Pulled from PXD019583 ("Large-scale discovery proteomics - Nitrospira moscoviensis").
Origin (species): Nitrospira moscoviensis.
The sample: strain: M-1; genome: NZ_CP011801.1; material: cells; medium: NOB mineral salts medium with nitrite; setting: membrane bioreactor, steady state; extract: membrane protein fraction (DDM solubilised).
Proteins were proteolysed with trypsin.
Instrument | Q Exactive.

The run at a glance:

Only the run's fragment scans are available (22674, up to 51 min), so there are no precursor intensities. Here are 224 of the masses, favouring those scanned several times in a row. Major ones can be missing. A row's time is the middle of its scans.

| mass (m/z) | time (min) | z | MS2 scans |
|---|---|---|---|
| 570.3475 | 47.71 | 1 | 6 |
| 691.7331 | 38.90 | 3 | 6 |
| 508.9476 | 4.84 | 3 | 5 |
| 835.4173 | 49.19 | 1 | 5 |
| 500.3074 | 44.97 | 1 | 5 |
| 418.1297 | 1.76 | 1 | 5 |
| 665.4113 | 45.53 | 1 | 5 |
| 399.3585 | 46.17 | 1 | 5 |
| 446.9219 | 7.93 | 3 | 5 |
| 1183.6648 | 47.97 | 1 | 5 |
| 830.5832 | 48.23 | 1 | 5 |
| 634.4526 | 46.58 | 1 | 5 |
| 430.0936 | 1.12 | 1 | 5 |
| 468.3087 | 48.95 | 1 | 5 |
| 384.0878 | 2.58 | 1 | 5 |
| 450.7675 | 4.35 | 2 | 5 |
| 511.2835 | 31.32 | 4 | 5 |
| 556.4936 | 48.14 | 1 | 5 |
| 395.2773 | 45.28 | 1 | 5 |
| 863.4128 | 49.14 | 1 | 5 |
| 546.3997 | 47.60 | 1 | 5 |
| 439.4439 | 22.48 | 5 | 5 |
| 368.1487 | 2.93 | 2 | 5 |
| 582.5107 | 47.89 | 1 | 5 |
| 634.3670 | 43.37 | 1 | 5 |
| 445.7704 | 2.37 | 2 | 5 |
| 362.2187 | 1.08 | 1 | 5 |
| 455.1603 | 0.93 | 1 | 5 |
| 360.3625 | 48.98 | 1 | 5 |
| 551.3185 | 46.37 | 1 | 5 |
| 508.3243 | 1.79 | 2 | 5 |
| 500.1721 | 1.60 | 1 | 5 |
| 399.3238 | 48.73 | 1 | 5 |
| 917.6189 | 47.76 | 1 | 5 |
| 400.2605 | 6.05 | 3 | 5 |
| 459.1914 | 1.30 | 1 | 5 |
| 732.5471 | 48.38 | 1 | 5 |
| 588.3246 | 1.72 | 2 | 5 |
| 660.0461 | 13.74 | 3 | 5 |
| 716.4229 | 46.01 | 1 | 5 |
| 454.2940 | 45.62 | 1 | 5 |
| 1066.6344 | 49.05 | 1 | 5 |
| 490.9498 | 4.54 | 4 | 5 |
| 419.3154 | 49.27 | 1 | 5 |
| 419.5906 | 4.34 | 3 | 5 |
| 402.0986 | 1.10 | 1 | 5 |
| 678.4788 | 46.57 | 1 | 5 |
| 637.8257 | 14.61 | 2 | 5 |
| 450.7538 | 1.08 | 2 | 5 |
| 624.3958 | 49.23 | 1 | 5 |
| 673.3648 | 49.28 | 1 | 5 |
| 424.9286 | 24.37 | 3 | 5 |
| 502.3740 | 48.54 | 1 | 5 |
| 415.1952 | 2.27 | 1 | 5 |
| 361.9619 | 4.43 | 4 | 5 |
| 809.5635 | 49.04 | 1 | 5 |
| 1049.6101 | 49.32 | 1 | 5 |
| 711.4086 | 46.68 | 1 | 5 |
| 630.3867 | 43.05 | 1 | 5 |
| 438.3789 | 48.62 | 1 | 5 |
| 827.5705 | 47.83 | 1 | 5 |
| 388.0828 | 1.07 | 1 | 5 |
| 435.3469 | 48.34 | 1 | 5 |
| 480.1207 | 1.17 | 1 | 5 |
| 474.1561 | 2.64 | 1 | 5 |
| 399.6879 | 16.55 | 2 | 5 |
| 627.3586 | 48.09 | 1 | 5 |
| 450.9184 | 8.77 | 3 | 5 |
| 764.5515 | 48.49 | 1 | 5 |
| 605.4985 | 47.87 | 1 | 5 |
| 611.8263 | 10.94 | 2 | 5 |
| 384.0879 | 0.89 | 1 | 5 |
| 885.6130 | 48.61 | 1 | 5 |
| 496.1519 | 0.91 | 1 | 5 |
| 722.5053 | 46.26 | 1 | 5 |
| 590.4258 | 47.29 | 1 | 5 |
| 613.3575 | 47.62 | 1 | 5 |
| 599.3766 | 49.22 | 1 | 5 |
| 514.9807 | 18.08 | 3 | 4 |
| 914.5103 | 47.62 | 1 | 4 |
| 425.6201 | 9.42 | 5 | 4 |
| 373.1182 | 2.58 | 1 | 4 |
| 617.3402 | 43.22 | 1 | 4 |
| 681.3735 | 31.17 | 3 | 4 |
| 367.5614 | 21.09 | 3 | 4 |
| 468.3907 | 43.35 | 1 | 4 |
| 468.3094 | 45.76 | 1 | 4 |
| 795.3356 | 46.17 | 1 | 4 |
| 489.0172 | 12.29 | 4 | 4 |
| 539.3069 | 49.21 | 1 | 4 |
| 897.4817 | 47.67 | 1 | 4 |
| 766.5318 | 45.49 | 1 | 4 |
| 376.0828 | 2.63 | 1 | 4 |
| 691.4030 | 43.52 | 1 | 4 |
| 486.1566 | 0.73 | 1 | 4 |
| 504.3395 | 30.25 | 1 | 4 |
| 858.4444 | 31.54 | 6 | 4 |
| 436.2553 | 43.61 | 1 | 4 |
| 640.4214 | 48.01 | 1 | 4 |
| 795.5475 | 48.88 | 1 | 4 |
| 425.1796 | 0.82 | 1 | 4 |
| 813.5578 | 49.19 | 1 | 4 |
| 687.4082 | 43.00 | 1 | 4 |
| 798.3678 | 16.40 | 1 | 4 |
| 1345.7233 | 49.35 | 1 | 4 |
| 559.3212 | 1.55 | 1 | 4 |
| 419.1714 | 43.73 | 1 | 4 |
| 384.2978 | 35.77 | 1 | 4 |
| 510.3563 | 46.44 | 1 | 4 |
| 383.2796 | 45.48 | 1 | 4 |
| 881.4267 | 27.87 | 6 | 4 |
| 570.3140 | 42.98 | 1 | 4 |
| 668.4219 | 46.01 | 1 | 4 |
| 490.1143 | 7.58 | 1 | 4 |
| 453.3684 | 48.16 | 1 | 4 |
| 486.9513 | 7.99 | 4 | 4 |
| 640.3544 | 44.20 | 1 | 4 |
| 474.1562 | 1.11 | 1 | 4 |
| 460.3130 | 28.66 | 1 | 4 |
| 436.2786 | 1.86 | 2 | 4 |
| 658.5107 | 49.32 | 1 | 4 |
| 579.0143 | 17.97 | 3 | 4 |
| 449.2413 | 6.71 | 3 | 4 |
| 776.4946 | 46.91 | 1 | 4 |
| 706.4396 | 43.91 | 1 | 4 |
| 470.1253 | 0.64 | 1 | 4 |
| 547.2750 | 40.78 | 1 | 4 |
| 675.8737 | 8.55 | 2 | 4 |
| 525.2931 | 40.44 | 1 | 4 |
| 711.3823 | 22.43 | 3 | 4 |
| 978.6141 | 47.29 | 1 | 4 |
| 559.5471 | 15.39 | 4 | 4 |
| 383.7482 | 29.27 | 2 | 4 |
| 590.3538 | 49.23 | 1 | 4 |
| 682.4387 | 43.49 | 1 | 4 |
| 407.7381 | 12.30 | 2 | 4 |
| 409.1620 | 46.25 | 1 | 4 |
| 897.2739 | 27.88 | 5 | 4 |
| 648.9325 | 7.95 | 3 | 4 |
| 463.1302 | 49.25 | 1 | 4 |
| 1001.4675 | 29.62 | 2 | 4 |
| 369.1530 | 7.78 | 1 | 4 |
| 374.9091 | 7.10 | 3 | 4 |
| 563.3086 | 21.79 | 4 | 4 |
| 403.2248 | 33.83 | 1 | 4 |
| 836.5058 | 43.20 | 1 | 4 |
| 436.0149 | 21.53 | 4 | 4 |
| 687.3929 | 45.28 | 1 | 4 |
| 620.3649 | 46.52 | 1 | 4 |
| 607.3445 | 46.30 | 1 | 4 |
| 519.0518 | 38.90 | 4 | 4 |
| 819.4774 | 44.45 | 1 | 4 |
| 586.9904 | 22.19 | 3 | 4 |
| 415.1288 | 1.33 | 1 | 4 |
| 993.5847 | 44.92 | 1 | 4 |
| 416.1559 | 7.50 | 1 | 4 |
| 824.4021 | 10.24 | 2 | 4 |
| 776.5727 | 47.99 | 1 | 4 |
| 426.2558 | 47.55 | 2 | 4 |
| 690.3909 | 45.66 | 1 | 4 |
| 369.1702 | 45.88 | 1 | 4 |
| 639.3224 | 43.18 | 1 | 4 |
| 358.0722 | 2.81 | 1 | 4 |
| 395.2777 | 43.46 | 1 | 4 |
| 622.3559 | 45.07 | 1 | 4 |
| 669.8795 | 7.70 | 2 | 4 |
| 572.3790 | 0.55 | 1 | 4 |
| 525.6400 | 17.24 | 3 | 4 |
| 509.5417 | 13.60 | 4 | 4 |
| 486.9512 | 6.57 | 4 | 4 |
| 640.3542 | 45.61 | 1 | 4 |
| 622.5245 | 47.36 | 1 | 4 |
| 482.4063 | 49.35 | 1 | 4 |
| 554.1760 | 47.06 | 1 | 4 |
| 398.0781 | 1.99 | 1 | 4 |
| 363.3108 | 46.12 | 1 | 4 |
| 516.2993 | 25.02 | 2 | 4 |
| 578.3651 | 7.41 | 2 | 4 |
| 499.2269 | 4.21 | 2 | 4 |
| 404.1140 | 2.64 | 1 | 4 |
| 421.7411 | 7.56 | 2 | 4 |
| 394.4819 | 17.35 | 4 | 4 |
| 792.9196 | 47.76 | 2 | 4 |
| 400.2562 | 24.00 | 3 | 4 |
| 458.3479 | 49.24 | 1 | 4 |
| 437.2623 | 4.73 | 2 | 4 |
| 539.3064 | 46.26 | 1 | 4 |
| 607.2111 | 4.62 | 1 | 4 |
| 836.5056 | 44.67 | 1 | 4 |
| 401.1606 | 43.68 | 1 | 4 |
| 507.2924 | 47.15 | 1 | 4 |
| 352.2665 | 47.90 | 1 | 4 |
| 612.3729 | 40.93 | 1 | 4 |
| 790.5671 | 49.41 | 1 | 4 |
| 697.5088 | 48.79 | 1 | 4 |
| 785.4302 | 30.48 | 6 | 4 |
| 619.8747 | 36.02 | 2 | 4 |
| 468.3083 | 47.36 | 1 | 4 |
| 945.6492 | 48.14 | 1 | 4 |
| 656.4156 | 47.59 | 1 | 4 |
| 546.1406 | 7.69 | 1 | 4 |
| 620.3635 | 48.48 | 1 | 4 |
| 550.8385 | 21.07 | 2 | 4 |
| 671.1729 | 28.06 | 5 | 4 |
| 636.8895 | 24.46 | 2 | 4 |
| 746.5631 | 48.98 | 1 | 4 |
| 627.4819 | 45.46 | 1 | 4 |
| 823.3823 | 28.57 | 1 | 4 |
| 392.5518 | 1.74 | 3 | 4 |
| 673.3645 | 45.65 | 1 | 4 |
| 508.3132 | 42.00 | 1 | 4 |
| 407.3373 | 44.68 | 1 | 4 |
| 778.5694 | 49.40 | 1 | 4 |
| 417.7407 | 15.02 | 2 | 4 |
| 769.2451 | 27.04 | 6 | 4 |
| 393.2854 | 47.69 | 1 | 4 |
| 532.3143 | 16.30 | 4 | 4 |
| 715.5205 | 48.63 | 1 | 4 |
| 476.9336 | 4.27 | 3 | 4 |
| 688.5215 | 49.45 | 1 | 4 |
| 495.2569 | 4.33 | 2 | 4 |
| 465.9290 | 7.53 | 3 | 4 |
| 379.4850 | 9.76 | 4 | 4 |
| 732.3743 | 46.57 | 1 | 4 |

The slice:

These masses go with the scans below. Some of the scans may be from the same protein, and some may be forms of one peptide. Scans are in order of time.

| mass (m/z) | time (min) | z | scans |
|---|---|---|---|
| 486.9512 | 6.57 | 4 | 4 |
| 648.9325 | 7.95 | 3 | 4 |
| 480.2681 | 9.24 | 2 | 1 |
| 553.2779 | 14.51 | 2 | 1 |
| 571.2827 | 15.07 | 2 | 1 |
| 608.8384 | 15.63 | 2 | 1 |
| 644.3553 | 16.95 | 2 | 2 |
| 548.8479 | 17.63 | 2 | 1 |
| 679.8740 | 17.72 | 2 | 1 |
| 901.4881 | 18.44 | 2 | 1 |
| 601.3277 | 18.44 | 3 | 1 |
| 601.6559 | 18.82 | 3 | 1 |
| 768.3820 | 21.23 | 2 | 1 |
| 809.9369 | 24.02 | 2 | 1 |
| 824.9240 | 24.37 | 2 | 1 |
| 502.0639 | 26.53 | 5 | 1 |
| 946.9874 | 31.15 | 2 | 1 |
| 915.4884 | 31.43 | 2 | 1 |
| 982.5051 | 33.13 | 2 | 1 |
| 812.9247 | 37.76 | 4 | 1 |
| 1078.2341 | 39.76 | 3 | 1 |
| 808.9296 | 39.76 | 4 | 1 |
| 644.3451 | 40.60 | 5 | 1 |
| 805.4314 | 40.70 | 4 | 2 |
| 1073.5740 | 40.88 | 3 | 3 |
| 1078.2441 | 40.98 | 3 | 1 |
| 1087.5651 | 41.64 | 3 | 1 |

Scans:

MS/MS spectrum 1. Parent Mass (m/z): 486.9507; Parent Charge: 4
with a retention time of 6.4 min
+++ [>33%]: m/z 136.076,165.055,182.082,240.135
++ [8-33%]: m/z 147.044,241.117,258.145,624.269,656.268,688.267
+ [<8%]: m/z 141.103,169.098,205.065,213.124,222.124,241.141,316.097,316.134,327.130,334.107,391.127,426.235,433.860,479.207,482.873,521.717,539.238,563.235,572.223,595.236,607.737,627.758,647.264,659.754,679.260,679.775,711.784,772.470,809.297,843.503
Best hit: KEPAM(ox)GGHGHSHGM(ox)EGMY
Reliability: favoured
Other possibilities: KEPAM(ox)GGHGHSHGMEGM(ox)Y - outside chance; KEPAMGGHGHSHGM(ox)EGM(ox)Y - outside chance
Assigned peaks for the first candidate: 136.076 -> immonium Y; 182.082 -> y1; 240.135 -> b2-H2O; 258.145 -> b2; 241.117 -> b2-NH3; 433.860 -> b13(3+); 169.098 -> b3-H2O(2+); 482.873 -> b14(3+); 426.235 -> b4; 205.065 -> int M(ox)G; 316.097 -> int GM(ox)E-H2O; 316.134 -> int PAM(ox); 334.107 -> int GM(ox)E; 391.127 -> int GM(ox)EG

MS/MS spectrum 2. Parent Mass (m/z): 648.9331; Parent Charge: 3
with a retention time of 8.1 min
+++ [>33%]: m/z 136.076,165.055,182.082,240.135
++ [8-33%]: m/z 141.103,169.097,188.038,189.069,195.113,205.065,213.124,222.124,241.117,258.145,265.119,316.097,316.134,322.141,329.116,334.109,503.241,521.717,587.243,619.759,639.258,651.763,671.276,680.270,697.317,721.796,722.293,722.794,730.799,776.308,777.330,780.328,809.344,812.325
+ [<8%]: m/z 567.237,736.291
Best hit: KEPAM(ox)GGHGHSHGMEGM(ox)Y
Reliability: outside chance
Other possibilities: KEPAMGGHGHSHGM(ox)EGM(ox)Y - outside chance
Assigned peaks for the first candidate: 240.135 -> b2-H2O; 136.076 -> immonium Y; 182.082 -> y1; 258.145 -> b2; 780.328 -> b15(2+); 265.119 -> y2-CH4SO; 322.141 -> y3-CH4SO; 205.065 -> int M(ox)G; 169.097 -> b3-H2O(2+); 329.116 -> y2; 241.117 -> b2-NH3; 316.097 -> int EGM(ox)-H2O; 316.134 -> int PAM(ox); 776.308 -> y7-CH4SO; 334.109 -> int EGM(ox); 189.069 -> int GM; 567.237 -> int PAM(ox)GGH

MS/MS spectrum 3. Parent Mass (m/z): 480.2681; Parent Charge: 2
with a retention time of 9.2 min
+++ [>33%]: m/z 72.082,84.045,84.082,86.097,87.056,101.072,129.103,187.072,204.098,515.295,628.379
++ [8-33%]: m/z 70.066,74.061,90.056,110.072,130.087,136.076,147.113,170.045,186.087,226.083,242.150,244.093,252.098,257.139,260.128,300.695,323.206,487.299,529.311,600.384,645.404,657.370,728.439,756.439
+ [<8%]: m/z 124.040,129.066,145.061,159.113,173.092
Best hit: VSRTALQNA
Reliability: secure
Assigned peaks: 72.082 -> immonium V; 86.097 -> immonium L/I; 101.072 -> immonium Q; 628.379 -> b6; 84.045 -> immonium Q-NH3; 187.072 -> y2-NH3; 87.056 -> immonium N; 515.295 -> b5; 204.098 -> y2; 756.439 -> b7; 600.384 -> a6; 728.439 -> a7; 186.087 -> y2-H2O; 74.061 -> immonium T; 487.299 -> a5; 242.150 -> int LQ; 90.056 -> y1; 159.113 -> a2; 173.092 -> int TA

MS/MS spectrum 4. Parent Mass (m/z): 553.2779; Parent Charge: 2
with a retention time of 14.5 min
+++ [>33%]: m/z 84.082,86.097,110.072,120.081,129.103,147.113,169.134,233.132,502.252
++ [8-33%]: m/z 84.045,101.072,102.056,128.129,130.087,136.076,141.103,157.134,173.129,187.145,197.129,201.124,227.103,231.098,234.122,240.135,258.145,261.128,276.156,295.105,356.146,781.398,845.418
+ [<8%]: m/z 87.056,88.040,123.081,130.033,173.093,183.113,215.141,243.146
Best hit: M(ox)ITEIPEEK
Reliability: secure
Assigned peaks: 86.097 -> immonium L/I; 129.103 -> y1-H2O; 233.132 -> a2; 84.082 -> immonium K-NH3; 502.252 -> y4; 147.113 -> y1; 130.087 -> y1-NH3; 276.156 -> y2; 84.045 -> immonium E-H2O; 102.056 -> immonium E; 258.145 -> y2-H2O; 356.146 -> int PEE; 261.128 -> b2; 197.129 -> b2-CH4SO

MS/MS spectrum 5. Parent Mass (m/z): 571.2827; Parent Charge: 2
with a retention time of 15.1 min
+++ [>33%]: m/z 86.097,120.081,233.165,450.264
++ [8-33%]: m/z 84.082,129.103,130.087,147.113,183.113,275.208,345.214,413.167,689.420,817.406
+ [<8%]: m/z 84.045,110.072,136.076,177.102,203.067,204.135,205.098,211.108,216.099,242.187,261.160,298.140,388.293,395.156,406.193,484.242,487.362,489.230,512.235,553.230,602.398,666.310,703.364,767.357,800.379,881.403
Best hit: FINTLM(ox)SDGK
Reliability: secure
Assigned peaks: 120.081 -> immonium F; 233.165 -> a2; 86.097 -> immonium L/I; 129.103 -> y1-H2O; 147.113 -> y1; 84.082 -> immonium K-NH3; 817.406 -> y8-CH4SO; 130.087 -> y1-NH3; 204.135 -> y2; 406.193 -> y4; 881.403 -> y8; 261.160 -> b2; 489.230 -> y9-NH3(2+); 553.230 -> y5; 203.067 -> int SD; 703.364 -> y7-CH4SO; 216.099 -> int NT; 666.310 -> y6; 767.357 -> y7

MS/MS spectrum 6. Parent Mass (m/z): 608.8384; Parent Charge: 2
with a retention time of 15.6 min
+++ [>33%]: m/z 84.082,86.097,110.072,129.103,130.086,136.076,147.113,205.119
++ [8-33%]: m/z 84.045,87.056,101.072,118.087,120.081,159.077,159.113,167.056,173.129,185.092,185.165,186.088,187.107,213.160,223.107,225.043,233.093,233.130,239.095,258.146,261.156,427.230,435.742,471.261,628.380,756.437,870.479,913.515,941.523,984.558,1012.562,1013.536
Best hit: VSRTALQNAASV
Reliability: secure
Assigned peaks: 86.097 -> immonium L/I; 205.119 -> y2; 159.113 -> a2; 118.087 -> y1; 756.437 -> b7; 628.380 -> b6; 87.056 -> immonium N; 101.072 -> immonium Q; 984.558 -> a10; 435.742 -> b8(2+); 1012.562 -> b10; 471.261 -> b9(2+); 187.107 -> b2; 870.479 -> b8; 941.523 -> b9; 84.045 -> immonium Q-NH3; 258.146 -> y3-H2O; 1013.536 -> y10-NH3; 427.230 -> b4-NH3

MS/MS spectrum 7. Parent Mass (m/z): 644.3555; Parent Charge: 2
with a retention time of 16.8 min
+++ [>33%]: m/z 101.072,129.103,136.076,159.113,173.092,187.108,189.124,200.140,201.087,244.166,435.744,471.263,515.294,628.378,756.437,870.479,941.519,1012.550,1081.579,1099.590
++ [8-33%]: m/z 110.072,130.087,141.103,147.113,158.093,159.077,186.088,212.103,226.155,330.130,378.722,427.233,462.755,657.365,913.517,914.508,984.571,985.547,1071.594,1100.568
Against scan 6, this peptide measures about 71.03 Da heavier. Shared peaks include that scan's b2, b6, b7, b8, b8(2+), b9, b9(2+) and b10. Moved by the same mass: that scan's y1 to 189.124 (y2 here).
Best hit: VSRTALQNAASVA
Reliability: secure
Assigned peaks: 159.113 -> a2; 187.108 -> b2; 1081.579 -> b11-H2O; 756.437 -> b7; 189.124 -> y2; 435.744 -> b8(2+); 628.378 -> b6; 471.263 -> b9(2+); 870.479 -> b8; 1099.590 -> b11; 173.092 -> int TA; 101.072 -> immonium Q; 941.519 -> b9; 515.294 -> b5; 1012.550 -> b10; 913.517 -> a9; 186.088 -> int NA; 158.093 -> int NA-CO; 427.233 -> b4-NH3; 1071.594 -> a11; 378.722 -> b7(2+); 159.077 -> int AS

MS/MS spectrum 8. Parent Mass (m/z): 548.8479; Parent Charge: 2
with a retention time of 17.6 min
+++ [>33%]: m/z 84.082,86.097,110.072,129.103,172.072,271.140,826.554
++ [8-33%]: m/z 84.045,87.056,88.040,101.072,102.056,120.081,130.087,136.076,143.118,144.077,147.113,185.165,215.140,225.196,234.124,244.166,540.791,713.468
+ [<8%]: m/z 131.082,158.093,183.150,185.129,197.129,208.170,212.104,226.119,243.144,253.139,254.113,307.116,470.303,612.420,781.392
Best hit: NGVLTVRLPK
Reliability: secure
Assigned peaks: 86.097 -> immonium L/I; 129.103 -> y1-H2O; 172.072 -> b2; 84.082 -> immonium K-NH3; 826.554 -> y7; 271.140 -> b3; 713.468 -> y6; 147.113 -> y1; 130.087 -> y1-NH3; 244.166 -> y2; 215.140 -> int LT; 87.056 -> a1; 144.077 -> a2; 612.420 -> y5; 254.113 -> b3-NH3; 243.144 -> a3; 197.129 -> int LT-H2O

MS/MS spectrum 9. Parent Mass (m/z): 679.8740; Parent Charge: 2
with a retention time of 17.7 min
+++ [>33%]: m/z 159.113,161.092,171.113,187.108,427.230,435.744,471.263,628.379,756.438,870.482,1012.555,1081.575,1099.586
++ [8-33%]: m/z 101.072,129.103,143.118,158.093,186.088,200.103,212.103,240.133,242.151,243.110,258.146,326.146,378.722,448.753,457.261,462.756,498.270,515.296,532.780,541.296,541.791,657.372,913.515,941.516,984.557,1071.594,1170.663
Relative to scan 7, the neutral mass is about 71.04 Da heavier. Shared peaks include that scan's b7, b7(2+), b8, b8(2+), b9, b9(2+), b10 and b11.
Best hit: VSRTALQNAASVAA
Reliability: secure
Assigned peaks: 1081.575 -> b11-H2O; 161.092 -> y2; 471.263 -> b9(2+); 756.438 -> b7; 435.744 -> b8(2+); 187.108 -> b2; 1099.586 -> b11; 159.113 -> a2; 628.379 -> b6; 870.482 -> b8; 171.113 -> int VA; 1012.555 -> b10; 427.230 -> b4-NH3; 186.088 -> int NA; 101.072 -> immonium Q; 941.516 -> b9; 258.146 -> int ASV; 1071.594 -> a11; 984.557 -> a10; 143.118 -> int VA-CO; 515.296 -> b5; 158.093 -> int NA-CO; 378.722 -> b7(2+); 240.133 -> int ASV-H2O; 541.296 -> b11-H2O(2+); 243.110 -> int QN; 498.270 -> b5-NH3; 242.151 -> y3-H2O

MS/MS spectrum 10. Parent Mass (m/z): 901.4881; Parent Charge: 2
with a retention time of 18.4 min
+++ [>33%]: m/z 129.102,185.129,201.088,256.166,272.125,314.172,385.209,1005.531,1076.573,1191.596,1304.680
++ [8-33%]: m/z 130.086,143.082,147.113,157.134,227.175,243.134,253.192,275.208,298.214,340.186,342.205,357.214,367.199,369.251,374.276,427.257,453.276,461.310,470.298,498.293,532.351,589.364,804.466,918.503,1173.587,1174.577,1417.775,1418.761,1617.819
Best hit: LAAELLDASNNTGASVKK
Reliability: secure
Assigned peaks: 385.209 -> b4; 185.129 -> b2; 1191.596 -> y12; 256.166 -> b3; 314.172 -> int AEL; 201.088 -> int AE; 1304.680 -> y13; 1076.573 -> y11; 272.125 -> int AAE; 129.102 -> y1-H2O; 1005.531 -> y10; 357.214 -> a4; 498.293 -> b5; 461.310 -> y4; 157.134 -> a2; 470.298 -> a5; 275.208 -> y2; 589.364 -> y6; 1417.775 -> y14; 143.082 -> int AA; 243.134 -> int EL; 918.503 -> y9; 1174.577 -> y12-NH3; 427.257 -> int AELL; 130.086 -> y1-NH3; 227.175 -> int LL; 367.199 -> b4-H2O; 1173.587 -> y12-H2O; 342.205 -> int LLD; 147.113 -> y1; 804.466 -> y8; 532.351 -> y5; 374.276 -> y3

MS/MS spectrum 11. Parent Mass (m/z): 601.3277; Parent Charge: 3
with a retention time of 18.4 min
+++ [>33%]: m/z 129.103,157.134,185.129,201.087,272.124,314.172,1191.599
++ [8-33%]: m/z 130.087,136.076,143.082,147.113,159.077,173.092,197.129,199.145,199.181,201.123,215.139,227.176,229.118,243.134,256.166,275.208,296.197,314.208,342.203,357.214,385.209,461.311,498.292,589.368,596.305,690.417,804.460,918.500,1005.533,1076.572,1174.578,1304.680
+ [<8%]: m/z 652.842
Same neutral mass as scan 10, in a different charge state and at about the same time. Shared peaks include scan 10's y4, y6, y8, y9, y10, y11, y12 and y13.
Best hit: LAAELLDASNNTGASVKK
Reliability: secure
Assigned peaks: 157.134 -> a2; 185.129 -> b2; 201.087 -> int AE; 129.103 -> y1-H2O; 314.172 -> int AEL; 1191.599 -> y12; 272.124 -> int AAE; 1005.533 -> y10; 589.368 -> y6; 275.208 -> y2; 385.209 -> b4; 173.092 -> int AE-CO; 199.181 -> int LL-CO; 1076.572 -> y11; 256.166 -> b3; 143.082 -> int AA; 229.118 -> int LD; 147.113 -> y1; 690.417 -> y7; 215.139 -> int EL-CO; 461.311 -> y4; 243.134 -> int EL; 342.203 -> int LLD; 918.500 -> y9; 130.087 -> y1-NH3; 804.460 -> y8; 1304.680 -> y13; 227.176 -> int LL; 1174.578 -> y12-NH3; 159.077 -> int AS; 596.305 -> y12(2+); 357.214 -> a4; 201.123 -> int LD-CO; 498.292 -> b5; 652.842 -> y13(2+)

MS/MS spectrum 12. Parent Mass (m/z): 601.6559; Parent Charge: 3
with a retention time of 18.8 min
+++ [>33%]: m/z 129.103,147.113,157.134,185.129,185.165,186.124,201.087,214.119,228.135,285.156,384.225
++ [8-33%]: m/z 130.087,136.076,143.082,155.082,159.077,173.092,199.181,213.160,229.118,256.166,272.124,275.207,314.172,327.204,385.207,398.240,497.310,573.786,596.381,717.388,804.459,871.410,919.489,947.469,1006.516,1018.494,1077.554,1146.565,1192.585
Compared with scan 10, this peptide measures about 0.98 Da heavier. Shared peaks include that scan's b2, b3, b4, y1, y2 and y8. Moved by the same mass: that scan's y9 to 919.489, y10 to 1006.516, y11 to 1077.554, y12 to 1192.585.
Best hit: LAAELLDASN(deam)NTGASVKK
Reliability: probable
Assigned peaks: 129.103 -> y1-H2O; 157.134 -> a2; 185.129 -> b2; 147.113 -> y1; 314.172 -> int AEL; 130.087 -> y1-NH3; 385.207 -> b4; 1192.585 -> y12; 804.459 -> y8; 272.124 -> int AAE; 1006.516 -> y10; 919.489 -> y9; 256.166 -> b3; 275.207 -> y2; 1077.554 -> y11

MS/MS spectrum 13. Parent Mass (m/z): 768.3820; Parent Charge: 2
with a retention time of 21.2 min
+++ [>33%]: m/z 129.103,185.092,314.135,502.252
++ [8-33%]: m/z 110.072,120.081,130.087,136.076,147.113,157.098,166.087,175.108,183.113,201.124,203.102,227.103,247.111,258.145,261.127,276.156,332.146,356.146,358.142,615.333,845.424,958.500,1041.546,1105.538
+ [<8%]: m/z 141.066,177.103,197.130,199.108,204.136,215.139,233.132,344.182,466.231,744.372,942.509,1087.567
Compared with scan 4, this peptide measures about 430.21 Da heavier. Shared peaks include that scan's y1, y2 and y4.
Best hit: TTEVM(ox)ITEIPEEK
Reliability: secure
Assigned peaks: 502.252 -> y4; 185.092 -> b2-H2O; 129.103 -> y1-H2O; 314.135 -> b3-H2O; 845.424 -> y7; 276.156 -> y2; 258.145 -> y2-H2O; 130.087 -> y1-NH3; 332.146 -> b3; 203.102 -> b2; 356.146 -> int PEE; 147.113 -> y1; 175.108 -> a2; 615.333 -> y5; 1105.538 -> y9; 958.500 -> y8; 227.103 -> int PE; 247.111 -> int VM(ox); 261.127 -> int M(ox)I; 1041.546 -> y9-CH4SO; 197.130 -> int IT-H2O; 233.132 -> int M(ox)I-CO; 744.372 -> y6; 199.108 -> int PE-CO; 344.182 -> int ITE; 215.139 -> int IT

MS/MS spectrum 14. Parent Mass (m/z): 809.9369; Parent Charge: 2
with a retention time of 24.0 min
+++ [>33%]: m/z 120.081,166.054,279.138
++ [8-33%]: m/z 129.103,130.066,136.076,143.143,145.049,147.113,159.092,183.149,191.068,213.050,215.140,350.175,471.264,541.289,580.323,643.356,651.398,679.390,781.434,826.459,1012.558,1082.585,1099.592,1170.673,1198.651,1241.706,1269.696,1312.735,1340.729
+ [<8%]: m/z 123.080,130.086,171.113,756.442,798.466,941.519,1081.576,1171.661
Relative to scan 9, this peptide measures about 260.13 Da heavier. The peaks in common include that scan's b7, b9, b9(2+), b10 and b11.
Best hit: VSRTALQNAASVAALM(ox)
Reliability: secure
Assigned peaks: 166.054 -> y1; 279.138 -> y2; 1340.729 -> b14; 541.289 -> b11-H2O(2+); 1312.735 -> a14; 215.140 -> y2-CH4SO; 1241.706 -> a13; 1269.696 -> b13; 350.175 -> y3; 1099.592 -> b11; 1012.558 -> b10; 471.264 -> b9(2+); 1198.651 -> b12; 1082.585 -> b11-H2O 13C; 1081.576 -> b11-H2O; 941.519 -> b9; 756.442 -> b7; 171.113 -> int VA

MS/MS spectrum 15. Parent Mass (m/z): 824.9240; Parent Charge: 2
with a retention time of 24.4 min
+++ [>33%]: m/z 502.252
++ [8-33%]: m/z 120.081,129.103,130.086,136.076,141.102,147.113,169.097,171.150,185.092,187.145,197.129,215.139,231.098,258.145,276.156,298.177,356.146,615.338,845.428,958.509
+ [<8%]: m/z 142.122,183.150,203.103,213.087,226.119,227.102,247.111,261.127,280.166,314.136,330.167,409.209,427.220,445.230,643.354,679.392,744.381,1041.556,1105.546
Against scan 13, this peptide measures about 113.08 Da heavier. Recurring here: scan 13's y1, y2, y4, y5, y6, y7, y8 and y9. Shifted by that mass: scan 13's b3 to 445.230 (b4 here).
Best hit: LTTEVM(ox)ITEIPEEK
Reliability: secure
Assigned peaks: 502.252 -> y4; 129.103 -> y1-H2O; 276.156 -> y2; 231.098 -> int TE; 147.113 -> y1; 298.177 -> b3-H2O; 845.428 -> y7; 258.145 -> y2-H2O; 356.146 -> int PEE; 958.509 -> y8; 197.129 -> b2-H2O; 215.139 -> b2; 187.145 -> a2; 615.338 -> y5; 130.086 -> y1-NH3; 185.092 -> int TT-H2O; 247.111 -> int VM(ox); 227.102 -> int PE; 203.103 -> int TT; 445.230 -> b4; 213.087 -> int TE-H2O; 427.220 -> b4-H2O; 1105.546 -> y9; 330.167 -> int TEV; 261.127 -> int M(ox)I; 744.381 -> y6

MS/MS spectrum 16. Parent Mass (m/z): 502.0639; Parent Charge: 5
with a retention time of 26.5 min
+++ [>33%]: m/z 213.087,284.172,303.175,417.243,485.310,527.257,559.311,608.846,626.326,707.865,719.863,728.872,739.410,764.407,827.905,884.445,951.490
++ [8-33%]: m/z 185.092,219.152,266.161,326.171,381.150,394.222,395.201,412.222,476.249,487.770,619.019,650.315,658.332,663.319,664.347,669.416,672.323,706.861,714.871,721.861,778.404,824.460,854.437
Best hit: IERAYGGFARSFTVPDLVDQHK
Reliability: probable
Assigned peaks: 527.257 -> y4; 626.326 -> y5; 728.872 -> b13(2+); 284.172 -> y2; 884.445 -> b16(2+); 719.863 -> b13-H2O(2+); 739.410 -> y6; 951.490 -> y8; 778.404 -> b14(2+); 854.437 -> y7; 266.161 -> y2-H2O; 476.249 -> y8(2+); 395.201 -> y3-NH3; 326.171 -> int PDL; 394.222 -> y3-H2O; 381.150 -> int DQH

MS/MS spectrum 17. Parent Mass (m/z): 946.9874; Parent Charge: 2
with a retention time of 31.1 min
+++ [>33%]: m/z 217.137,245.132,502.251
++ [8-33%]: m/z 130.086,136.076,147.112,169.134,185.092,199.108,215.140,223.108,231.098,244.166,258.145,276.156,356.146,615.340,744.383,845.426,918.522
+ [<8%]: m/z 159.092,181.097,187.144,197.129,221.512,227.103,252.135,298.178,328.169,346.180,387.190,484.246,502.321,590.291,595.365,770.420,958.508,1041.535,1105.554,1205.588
Against scan 15, the neutral mass is about 244.13 Da heavier. Shared peaks include scan 15's y1, y2, y4, y5, y6, y7, y8 and y9.
Best hit: LMLTTEVM(ox)ITEIPEEK
Reliability: secure
Assigned peaks: 502.251 -> y4; 245.132 -> b2; 217.137 -> a2; 276.156 -> y2; 215.140 -> int LT; 356.146 -> int PEE; 258.145 -> y2-H2O; 615.340 -> y5; 845.426 -> y7; 130.086 -> y1-NH3; 147.112 -> y1; 199.108 -> int PE-CO; 231.098 -> int TE; 744.383 -> y6; 187.144 -> int LT-CO; 197.129 -> int LT-H2O; 484.246 -> y4-H2O; 958.508 -> y8; 770.420 -> b7-H2O; 328.169 -> int MLT-H2O; 387.190 -> y3-H2O; 227.103 -> int PE; 1105.554 -> y9; 346.180 -> int MLT

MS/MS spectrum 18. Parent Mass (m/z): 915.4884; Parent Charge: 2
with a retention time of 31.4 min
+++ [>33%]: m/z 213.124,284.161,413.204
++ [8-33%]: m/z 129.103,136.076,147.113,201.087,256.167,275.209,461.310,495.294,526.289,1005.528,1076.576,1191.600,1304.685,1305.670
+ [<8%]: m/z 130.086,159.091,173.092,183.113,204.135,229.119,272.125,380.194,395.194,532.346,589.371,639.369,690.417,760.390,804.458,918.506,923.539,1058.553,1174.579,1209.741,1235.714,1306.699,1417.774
Relative to scan 10, this peptide measures about 28.00 Da heavier. The peaks in common include that scan's y6, y8, y9, y10, y11, y12, y13 and y14. Moved by the same mass: that scan's b2 to 213.124, b3 to 284.161, b4 to 413.204, b5 to 526.289.
Best hit: (fo)-LAAELLDASNNTGASVKK
Reliability: probable
Assigned peaks: 413.204 -> b4; 284.161 -> b3; 213.124 -> b2; 526.289 -> b5; 201.087 -> int AE; 1191.600 -> y12; 129.103 -> y1-H2O; 1076.576 -> y11; 1304.685 -> y13; 1005.528 -> y10; 256.167 -> a3; 461.310 -> y4; 275.209 -> y2; 147.113 -> y1; 395.194 -> b4-H2O; 1417.774 -> y14; 130.086 -> y1-NH3; 272.125 -> int AAE; 918.506 -> y9; 690.417 -> y7; 639.369 -> b6; 589.371 -> y6; 1174.579 -> y12-NH3; 173.092 -> int AE-CO; 804.458 -> y8; 229.119 -> int LD; 1058.553 -> y11-H2O; 532.346 -> y5

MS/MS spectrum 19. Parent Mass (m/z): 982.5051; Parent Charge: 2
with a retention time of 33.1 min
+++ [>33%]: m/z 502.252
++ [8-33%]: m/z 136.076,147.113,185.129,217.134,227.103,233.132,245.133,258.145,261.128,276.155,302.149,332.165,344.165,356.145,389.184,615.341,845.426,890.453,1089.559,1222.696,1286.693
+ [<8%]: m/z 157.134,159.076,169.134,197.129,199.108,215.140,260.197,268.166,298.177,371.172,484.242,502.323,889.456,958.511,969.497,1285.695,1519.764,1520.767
Relative to scan 17, this peptide measures about 71.04 Da heavier. Shared peaks include that scan's y1, y2, y4, y5, y7 and y8.
Best hit: ALM(ox)LTTEVMITEIPEEK
Reliability: secure
Assigned peaks: 502.252 -> y4; 332.165 -> b3; 276.155 -> y2; 261.128 -> int LM(ox); 227.103 -> int PE; 258.145 -> y2-H2O; 615.341 -> y5; 245.133 -> int MI; 356.145 -> int PEE; 233.132 -> int LM(ox)-CO; 1089.559 -> y9; 147.113 -> y1; 845.426 -> y7; 185.129 -> b2; 890.453 -> y15(2+); 268.166 -> b3-CH4SO; 197.129 -> int LT-H2O; 199.108 -> int PE-CO; 215.140 -> int LT; 157.134 -> a2; 958.511 -> y8; 1520.767 -> y13 13C; 484.242 -> y4-H2O; 1519.764 -> y13

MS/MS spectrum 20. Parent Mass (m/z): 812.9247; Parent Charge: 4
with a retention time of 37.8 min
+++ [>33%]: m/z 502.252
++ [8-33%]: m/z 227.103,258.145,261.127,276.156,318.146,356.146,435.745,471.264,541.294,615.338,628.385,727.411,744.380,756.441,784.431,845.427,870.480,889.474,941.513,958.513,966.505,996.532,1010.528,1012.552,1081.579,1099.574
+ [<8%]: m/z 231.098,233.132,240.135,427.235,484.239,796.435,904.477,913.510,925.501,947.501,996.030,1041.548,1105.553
Against scan 19, this peptide measures about 1284.67 Da heavier. Recurring here: that scan's y2, y4, y5, y7 and y8.
Best hit: VSRTALQNAASVAALM(ox)LTTEVM(ox)ITEIPEEK
Reliability: secure
Assigned peaks: 502.252 -> y4; 845.427 -> y7; 471.264 -> b9(2+); 958.513 -> y8; 276.156 -> y2; 615.338 -> y5; 258.145 -> y2-H2O; 756.441 -> b7; 261.127 -> int LM(ox); 1081.579 -> b11-H2O; 941.513 -> b9; 227.103 -> int PE; 541.294 -> b11-H2O(2+); 356.146 -> int PEE; 435.745 -> b8(2+); 1012.552 -> b10; 628.385 -> b6; 1099.574 -> b11; 744.380 -> y6; 727.411 -> b15(2+); 870.480 -> b8; 233.132 -> int LM(ox)-CO; 1041.548 -> y9-CH4SO; 231.098 -> int TE; 484.239 -> y4-H2O; 1105.553 -> y9; 427.235 -> b4-NH3

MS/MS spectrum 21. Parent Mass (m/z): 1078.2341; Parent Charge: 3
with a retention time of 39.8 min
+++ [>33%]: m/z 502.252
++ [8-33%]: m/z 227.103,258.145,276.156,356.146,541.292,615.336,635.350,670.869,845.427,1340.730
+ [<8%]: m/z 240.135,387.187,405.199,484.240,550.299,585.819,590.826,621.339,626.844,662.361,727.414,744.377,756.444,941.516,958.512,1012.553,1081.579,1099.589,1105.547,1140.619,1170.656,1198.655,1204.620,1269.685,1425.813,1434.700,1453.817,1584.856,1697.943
Against scan 20, the neutral mass is about 15.99 Da lighter. Recurring here: scan 20's b15(2+), y2, y4, y5, y6, y7, y8 and y9.
Best hit: VSRTALQNAASVAALMLTTEVM(ox)ITEIPEEK
Reliability: secure
Assigned peaks: 502.252 -> y4; 276.156 -> y2; 258.145 -> y2-H2O; 615.336 -> y5; 356.146 -> int PEE; 227.103 -> int PE; 1340.730 -> b14; 635.350 -> b13(2+); 541.292 -> b11-H2O(2+); 670.869 -> b14(2+); 845.427 -> y7; 1453.817 -> b15; 1584.856 -> b16; 590.826 -> b12-H2O(2+); 1269.685 -> b13; 1198.655 -> b12; 1012.553 -> b10; 387.187 -> y3-H2O; 1697.943 -> b17; 484.240 -> y4-H2O; 756.444 -> b7; 744.377 -> y6; 958.512 -> y8; 1105.547 -> y9; 1099.589 -> b11; 941.516 -> b9; 1204.620 -> y10; 727.414 -> b15(2+); 550.299 -> b11(2+); 1425.813 -> a15; 405.199 -> y3; 1140.619 -> y10-CH4SO; 1081.579 -> b11-H2O; 1170.656 -> a12; 662.361 -> b14-NH3(2+); 626.844 -> b13-NH3(2+); 1434.700 -> y12

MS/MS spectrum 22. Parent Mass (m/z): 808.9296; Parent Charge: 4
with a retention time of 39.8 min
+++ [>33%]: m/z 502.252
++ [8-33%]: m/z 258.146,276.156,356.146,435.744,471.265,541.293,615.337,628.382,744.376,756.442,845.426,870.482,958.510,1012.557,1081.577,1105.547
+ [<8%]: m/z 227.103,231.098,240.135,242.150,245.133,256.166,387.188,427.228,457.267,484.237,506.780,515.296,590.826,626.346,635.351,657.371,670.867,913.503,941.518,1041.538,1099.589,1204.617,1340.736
The same neutral mass as scan 21, at another charge and at about the same time. Recurring here: that scan's y2, y4, y5, y6, y7, y8, y9 and y10.
Best hit: VSRTALQNAASVAALMLTTEVM(ox)ITEIPEEK
Reliability: secure
Assigned peaks: 502.252 -> y4; 845.426 -> y7; 276.156 -> y2; 258.146 -> y2-H2O; 471.265 -> b9(2+); 615.337 -> y5; 756.442 -> b7; 541.293 -> b11-H2O(2+); 356.146 -> int PEE; 435.744 -> b8(2+); 1081.577 -> b11-H2O; 958.510 -> y8; 1105.547 -> y9; 870.482 -> b8; 1012.557 -> b10; 744.376 -> y6; 628.382 -> b6; 941.518 -> b9; 635.351 -> b13(2+); 227.103 -> int PE; 1099.589 -> b11; 256.166 -> int AAL; 590.826 -> b12-H2O(2+); 427.228 -> b4-NH3; 670.867 -> b14(2+); 1204.617 -> y10; 387.188 -> y3-H2O; 484.237 -> y4-H2O; 506.780 -> b10(2+); 626.346 -> b13-H2O(2+); 231.098 -> int TE; 245.133 -> int LM; 242.150 -> int LQ; 457.267 -> int ITEI; 515.296 -> b5; 1340.736 -> b14

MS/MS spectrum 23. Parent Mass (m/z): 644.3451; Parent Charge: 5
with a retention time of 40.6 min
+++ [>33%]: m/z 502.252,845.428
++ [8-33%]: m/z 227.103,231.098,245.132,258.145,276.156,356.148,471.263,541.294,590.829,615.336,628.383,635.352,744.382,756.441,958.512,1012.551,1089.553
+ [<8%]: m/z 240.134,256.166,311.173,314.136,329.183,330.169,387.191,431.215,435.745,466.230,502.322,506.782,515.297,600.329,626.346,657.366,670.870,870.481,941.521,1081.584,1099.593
Best hit: VSRTALQNAASVAALMLTTEVMITEIPEEK as its M+1 isotope
Reliability: secure
Assigned peaks: 502.252 -> y4; 845.428 -> y7; 615.336 -> y5; 276.156 -> y2; 958.512 -> y8; 541.294 -> b11-H2O(2+); 231.098 -> int TE; 628.383 -> b6; 258.145 -> y2-H2O; 471.263 -> b9(2+); 744.382 -> y6; 356.148 -> int PEE; 756.441 -> b7; 227.103 -> int PE; 245.132 -> int LM; 1089.553 -> y9; 635.352 -> b13(2+); 590.829 -> b12-H2O(2+); 1012.551 -> b10; 941.521 -> b9; 870.481 -> b8; 1099.593 -> b11; 330.169 -> int TEV; 1081.584 -> b11-H2O; 387.191 -> y3-H2O; 626.346 -> b13-H2O(2+); 515.297 -> b5; 435.745 -> b8(2+); 431.215 -> int TTEV; 256.166 -> int AAL; 670.870 -> b14(2+); 329.183 -> int AASV; 506.782 -> b10(2+)

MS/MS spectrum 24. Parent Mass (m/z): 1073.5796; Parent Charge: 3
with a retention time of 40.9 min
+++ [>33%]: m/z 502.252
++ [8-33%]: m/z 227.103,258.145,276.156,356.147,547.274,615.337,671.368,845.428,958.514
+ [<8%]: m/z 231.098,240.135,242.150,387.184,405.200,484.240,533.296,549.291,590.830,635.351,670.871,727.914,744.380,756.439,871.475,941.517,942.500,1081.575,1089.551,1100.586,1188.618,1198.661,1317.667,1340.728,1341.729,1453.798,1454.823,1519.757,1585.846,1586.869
Best hit: VSRTALQNAASVAALMLTTEVMITEIPEEK as its M+2 isotope
Reliability: secure
Assigned peaks: 502.252 -> y4; 276.156 -> y2; 615.337 -> y5; 258.145 -> y2-H2O; 356.147 -> int PEE; 845.428 -> y7; 671.368 -> b14(2+) 13C; 227.103 -> int PE; 958.514 -> y8; 635.351 -> b13(2+); 1188.618 -> y10; 1089.551 -> y9; 744.380 -> y6; 1341.729 -> b14 13C; 1340.728 -> b14; 387.184 -> y3-H2O; 756.439 -> b7; 484.240 -> y4-H2O; 231.098 -> int TE; 1198.661 -> b12; 1081.575 -> b11-H2O; 1519.757 -> y13; 590.830 -> b12-H2O(2+); 1317.667 -> y11; 242.150 -> int LQ; 941.517 -> b9; 405.200 -> y3; 670.871 -> b14(2+)

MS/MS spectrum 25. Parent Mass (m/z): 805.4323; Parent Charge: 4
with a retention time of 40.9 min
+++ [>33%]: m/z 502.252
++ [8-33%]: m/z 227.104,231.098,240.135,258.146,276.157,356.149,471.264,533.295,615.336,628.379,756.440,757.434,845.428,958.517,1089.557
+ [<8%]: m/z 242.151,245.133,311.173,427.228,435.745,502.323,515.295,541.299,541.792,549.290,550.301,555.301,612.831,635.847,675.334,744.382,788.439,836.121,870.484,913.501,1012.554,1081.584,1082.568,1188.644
Best hit: VSRTALQNAASVAALMLTTEVMITEIPEEK as its M+2 isotope
Reliability: probable
Assigned peaks: 502.252 -> y4; 845.428 -> y7; 276.157 -> y2; 615.336 -> y5; 258.146 -> y2-H2O; 756.440 -> b7; 958.517 -> y8; 471.264 -> b9(2+); 1089.557 -> y9; 356.149 -> int PEE; 227.104 -> int PE; 628.379 -> b6; 231.098 -> int TE; 744.382 -> y6; 1081.584 -> b11-H2O; 515.295 -> b5; 245.133 -> int LM; 870.484 -> b8; 541.299 -> b11-H2O(2+); 435.745 -> b8(2+); 541.792 -> b11-NH3(2+); 1012.554 -> b10; 427.228 -> b4-NH3; 242.151 -> int LQ; 550.301 -> b11(2+); 1082.568 -> b11-NH3

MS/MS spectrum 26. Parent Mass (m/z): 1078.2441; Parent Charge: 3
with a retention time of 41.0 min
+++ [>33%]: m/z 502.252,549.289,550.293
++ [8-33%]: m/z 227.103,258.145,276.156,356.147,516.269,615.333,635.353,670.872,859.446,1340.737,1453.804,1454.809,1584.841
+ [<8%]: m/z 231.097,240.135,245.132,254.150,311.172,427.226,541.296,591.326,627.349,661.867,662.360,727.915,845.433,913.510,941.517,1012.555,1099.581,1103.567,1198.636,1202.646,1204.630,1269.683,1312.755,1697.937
Same neutral mass as scan 22, at another charge. The peaks in common include scan 22's b13(2+), b14, b14(2+), y2, y4, y5, y7 and y10.
Best hit: VSRTALQNAASVAALMLTTEVM(ox)ITEIPEEK
Reliability: probable
Assigned peaks: 502.252 -> y4; 550.293 -> b11(2+); 276.156 -> y2; 258.145 -> b5(2+); 615.333 -> y5; 356.147 -> int PEE; 227.103 -> int PE; 635.353 -> b13(2+); 1340.737 -> b14; 670.872 -> b14(2+); 1454.809 -> b15 13C; 1453.804 -> b15; 1584.841 -> b16; 1012.555 -> b10; 941.517 -> b9; 1198.636 -> b12; 1697.937 -> b17; 1269.683 -> b13; 845.433 -> y7; 231.097 -> int TE; 1099.581 -> b11; 661.867 -> b14-H2O(2+); 541.296 -> b11-H2O(2+); 427.226 -> b4-NH3; 662.360 -> b14-NH3(2+); 591.326 -> b12-NH3(2+); 1204.630 -> y10; 245.132 -> int LM

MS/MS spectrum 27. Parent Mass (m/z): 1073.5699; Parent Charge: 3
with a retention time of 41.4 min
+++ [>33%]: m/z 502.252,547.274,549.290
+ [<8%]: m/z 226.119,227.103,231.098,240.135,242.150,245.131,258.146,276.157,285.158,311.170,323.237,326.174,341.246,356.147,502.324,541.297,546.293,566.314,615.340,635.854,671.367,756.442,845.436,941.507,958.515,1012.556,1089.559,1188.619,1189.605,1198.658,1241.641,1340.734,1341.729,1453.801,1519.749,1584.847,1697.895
Best hit: VSRTALQNAASVAALMLTTEVMITEIPEEK as its M+2 isotope
Reliability: secure
Assigned peaks: 502.252 -> y4; 276.157 -> y2; 356.147 -> int PEE; 258.146 -> b5(2+); 615.340 -> y5; 845.436 -> y7; 958.515 -> y8; 1089.559 -> y9; 1012.556 -> b10; 1188.619 -> y10; 541.297 -> b11-H2O(2+); 1453.801 -> b15; 1519.749 -> y13; 1341.729 -> b14 13C; 941.507 -> b9; 242.150 -> int VAA; 1340.734 -> b14; 1198.658 -> b12; 756.442 -> b7; 1584.847 -> b16

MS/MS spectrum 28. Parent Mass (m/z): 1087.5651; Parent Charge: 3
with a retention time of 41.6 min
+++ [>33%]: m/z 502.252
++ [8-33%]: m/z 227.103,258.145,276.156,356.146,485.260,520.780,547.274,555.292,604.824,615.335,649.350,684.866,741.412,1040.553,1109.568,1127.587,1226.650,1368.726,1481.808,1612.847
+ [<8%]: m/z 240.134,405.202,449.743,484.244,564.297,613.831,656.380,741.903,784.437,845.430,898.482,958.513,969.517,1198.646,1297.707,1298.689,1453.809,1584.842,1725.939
Relative to scan 20, the neutral mass is about 12.00 Da heavier. Shared peaks include that scan's y2, y4, y5, y7 and y8.
Best hit: (fo)-VSRTALQNAASVAALMLTTEVM(ox)ITEIPEEK
Reliability: probable
Assigned peaks: 502.252 -> y4; 649.350 -> b13(2+); 604.824 -> b12-H2O(2+); 684.866 -> b14(2+); 276.156 -> y2; 258.145 -> y2-H2O; 555.292 -> b11-H2O(2+); 485.260 -> b9(2+); 1040.553 -> b10; 615.335 -> y5; 1481.808 -> b15; 356.146 -> int PEE; 1368.726 -> b14; 741.412 -> b15(2+); 1109.568 -> b11-H2O; 1226.650 -> b12; 520.780 -> b10(2+); 1612.847 -> b16; 227.103 -> int PE; 1127.587 -> b11; 1725.939 -> b17; 784.437 -> b7; 564.297 -> b11(2+); 1297.707 -> b13; 656.380 -> b6; 969.517 -> b9; 845.430 -> y7; 898.482 -> b8; 484.244 -> y4-H2O; 958.513 -> y8; 449.743 -> b8(2+); 613.831 -> b12(2+); 405.202 -> y3; 1453.809 -> a15; 1584.842 -> y14-CH4SO

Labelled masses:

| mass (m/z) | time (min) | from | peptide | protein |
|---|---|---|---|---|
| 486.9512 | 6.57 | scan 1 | KEPAM(ox)GGHGHSHGM(ox)EGMY (site uncertain) | groEL |
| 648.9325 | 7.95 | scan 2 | KEPAM(ox)GGHGHSHGMEGM(ox)Y (only a guess) | groEL, if the peptide is right |
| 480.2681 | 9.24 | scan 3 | VSRTALQNA | groEL |
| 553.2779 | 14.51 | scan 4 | M(ox)ITEIPEEK | groEL |
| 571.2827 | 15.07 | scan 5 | FINTLM(ox)SDGK | rpsG |
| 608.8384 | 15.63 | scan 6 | VSRTALQNAASV | groEL |
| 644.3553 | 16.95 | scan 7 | VSRTALQNAASVA | groEL |
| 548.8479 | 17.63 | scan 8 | NGVLTVRLPK | Heat shock protein, Hsp20 family (A0A0K2GCK4) |
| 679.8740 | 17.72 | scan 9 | VSRTALQNAASVAA | groEL |
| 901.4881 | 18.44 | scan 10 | LAAELLDASNNTGASVKK | rpsG |
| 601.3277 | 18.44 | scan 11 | LAAELLDASNNTGASVKK | rpsG |
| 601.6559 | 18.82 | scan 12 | LAAELLDASN(deam)NTGASVKK | rpsG |
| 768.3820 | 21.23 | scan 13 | TTEVM(ox)ITEIPEEK | groEL |
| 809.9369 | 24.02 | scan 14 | VSRTALQNAASVAALM(ox) | groEL |
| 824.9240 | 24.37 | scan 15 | LTTEVM(ox)ITEIPEEK | groEL |
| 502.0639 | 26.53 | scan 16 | IERAYGGFARSFTVPDLVDQHK | Heat shock protein, Hsp20 family (A0A0K2GCK4) |
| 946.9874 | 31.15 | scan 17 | LMLTTEVM(ox)ITEIPEEK | groEL |
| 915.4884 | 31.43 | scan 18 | (fo)-LAAELLDASNNTGASVKK | rpsG |
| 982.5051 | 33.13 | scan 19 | ALM(ox)LTTEVMITEIPEEK | groEL |
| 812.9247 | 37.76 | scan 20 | VSRTALQNAASVAALM(ox)LTTEVM(ox)ITEIPEEK | groEL |
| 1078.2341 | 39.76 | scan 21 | VSRTALQNAASVAALMLTTEVM(ox)ITEIPEEK | groEL |
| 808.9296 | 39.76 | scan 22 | VSRTALQNAASVAALMLTTEVM(ox)ITEIPEEK | groEL |
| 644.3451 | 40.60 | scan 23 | VSRTALQNAASVAALMLTTEVMITEIPEEK as its M+1 isotope | groEL |
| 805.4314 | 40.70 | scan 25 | VSRTALQNAASVAALMLTTEVMITEIPEEK as its M+2 isotope | groEL |
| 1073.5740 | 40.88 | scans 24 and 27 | VSRTALQNAASVAALMLTTEVMITEIPEEK as its M+2 isotope | groEL |
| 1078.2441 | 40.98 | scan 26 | VSRTALQNAASVAALMLTTEVM(ox)ITEIPEEK | groEL |
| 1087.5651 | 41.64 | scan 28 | (fo)-VSRTALQNAASVAALMLTTEVM(ox)ITEIPEEK | groEL |

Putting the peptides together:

- Scans 1, 3, 4, 6, 7, 9, 13, 14, 15, 17, 19, 20, 21, 22, 23, 24, 25, 26, 27 and 28: 12 peptides of Chaperonin GroEL (groEL, A0A0K2G9S5). These scans cover residues 498-545 of its 545 residues. Scan 2 may belong here too.
- Scans 5, 10, 11, 12 and 18: 2 peptides of Small ribosomal subunit protein uS7 (rpsG, A0A0K2G9L3). These scans cover residues 26-35 and 120-137 of its 156 residues.
- Scans 8 and 16: 2 peptides of Heat shock protein, Hsp20 family (NITMOv2_2172, A0A0K2GCK4). These scans cover residues 102-123 and 130-139 of its 153 residues.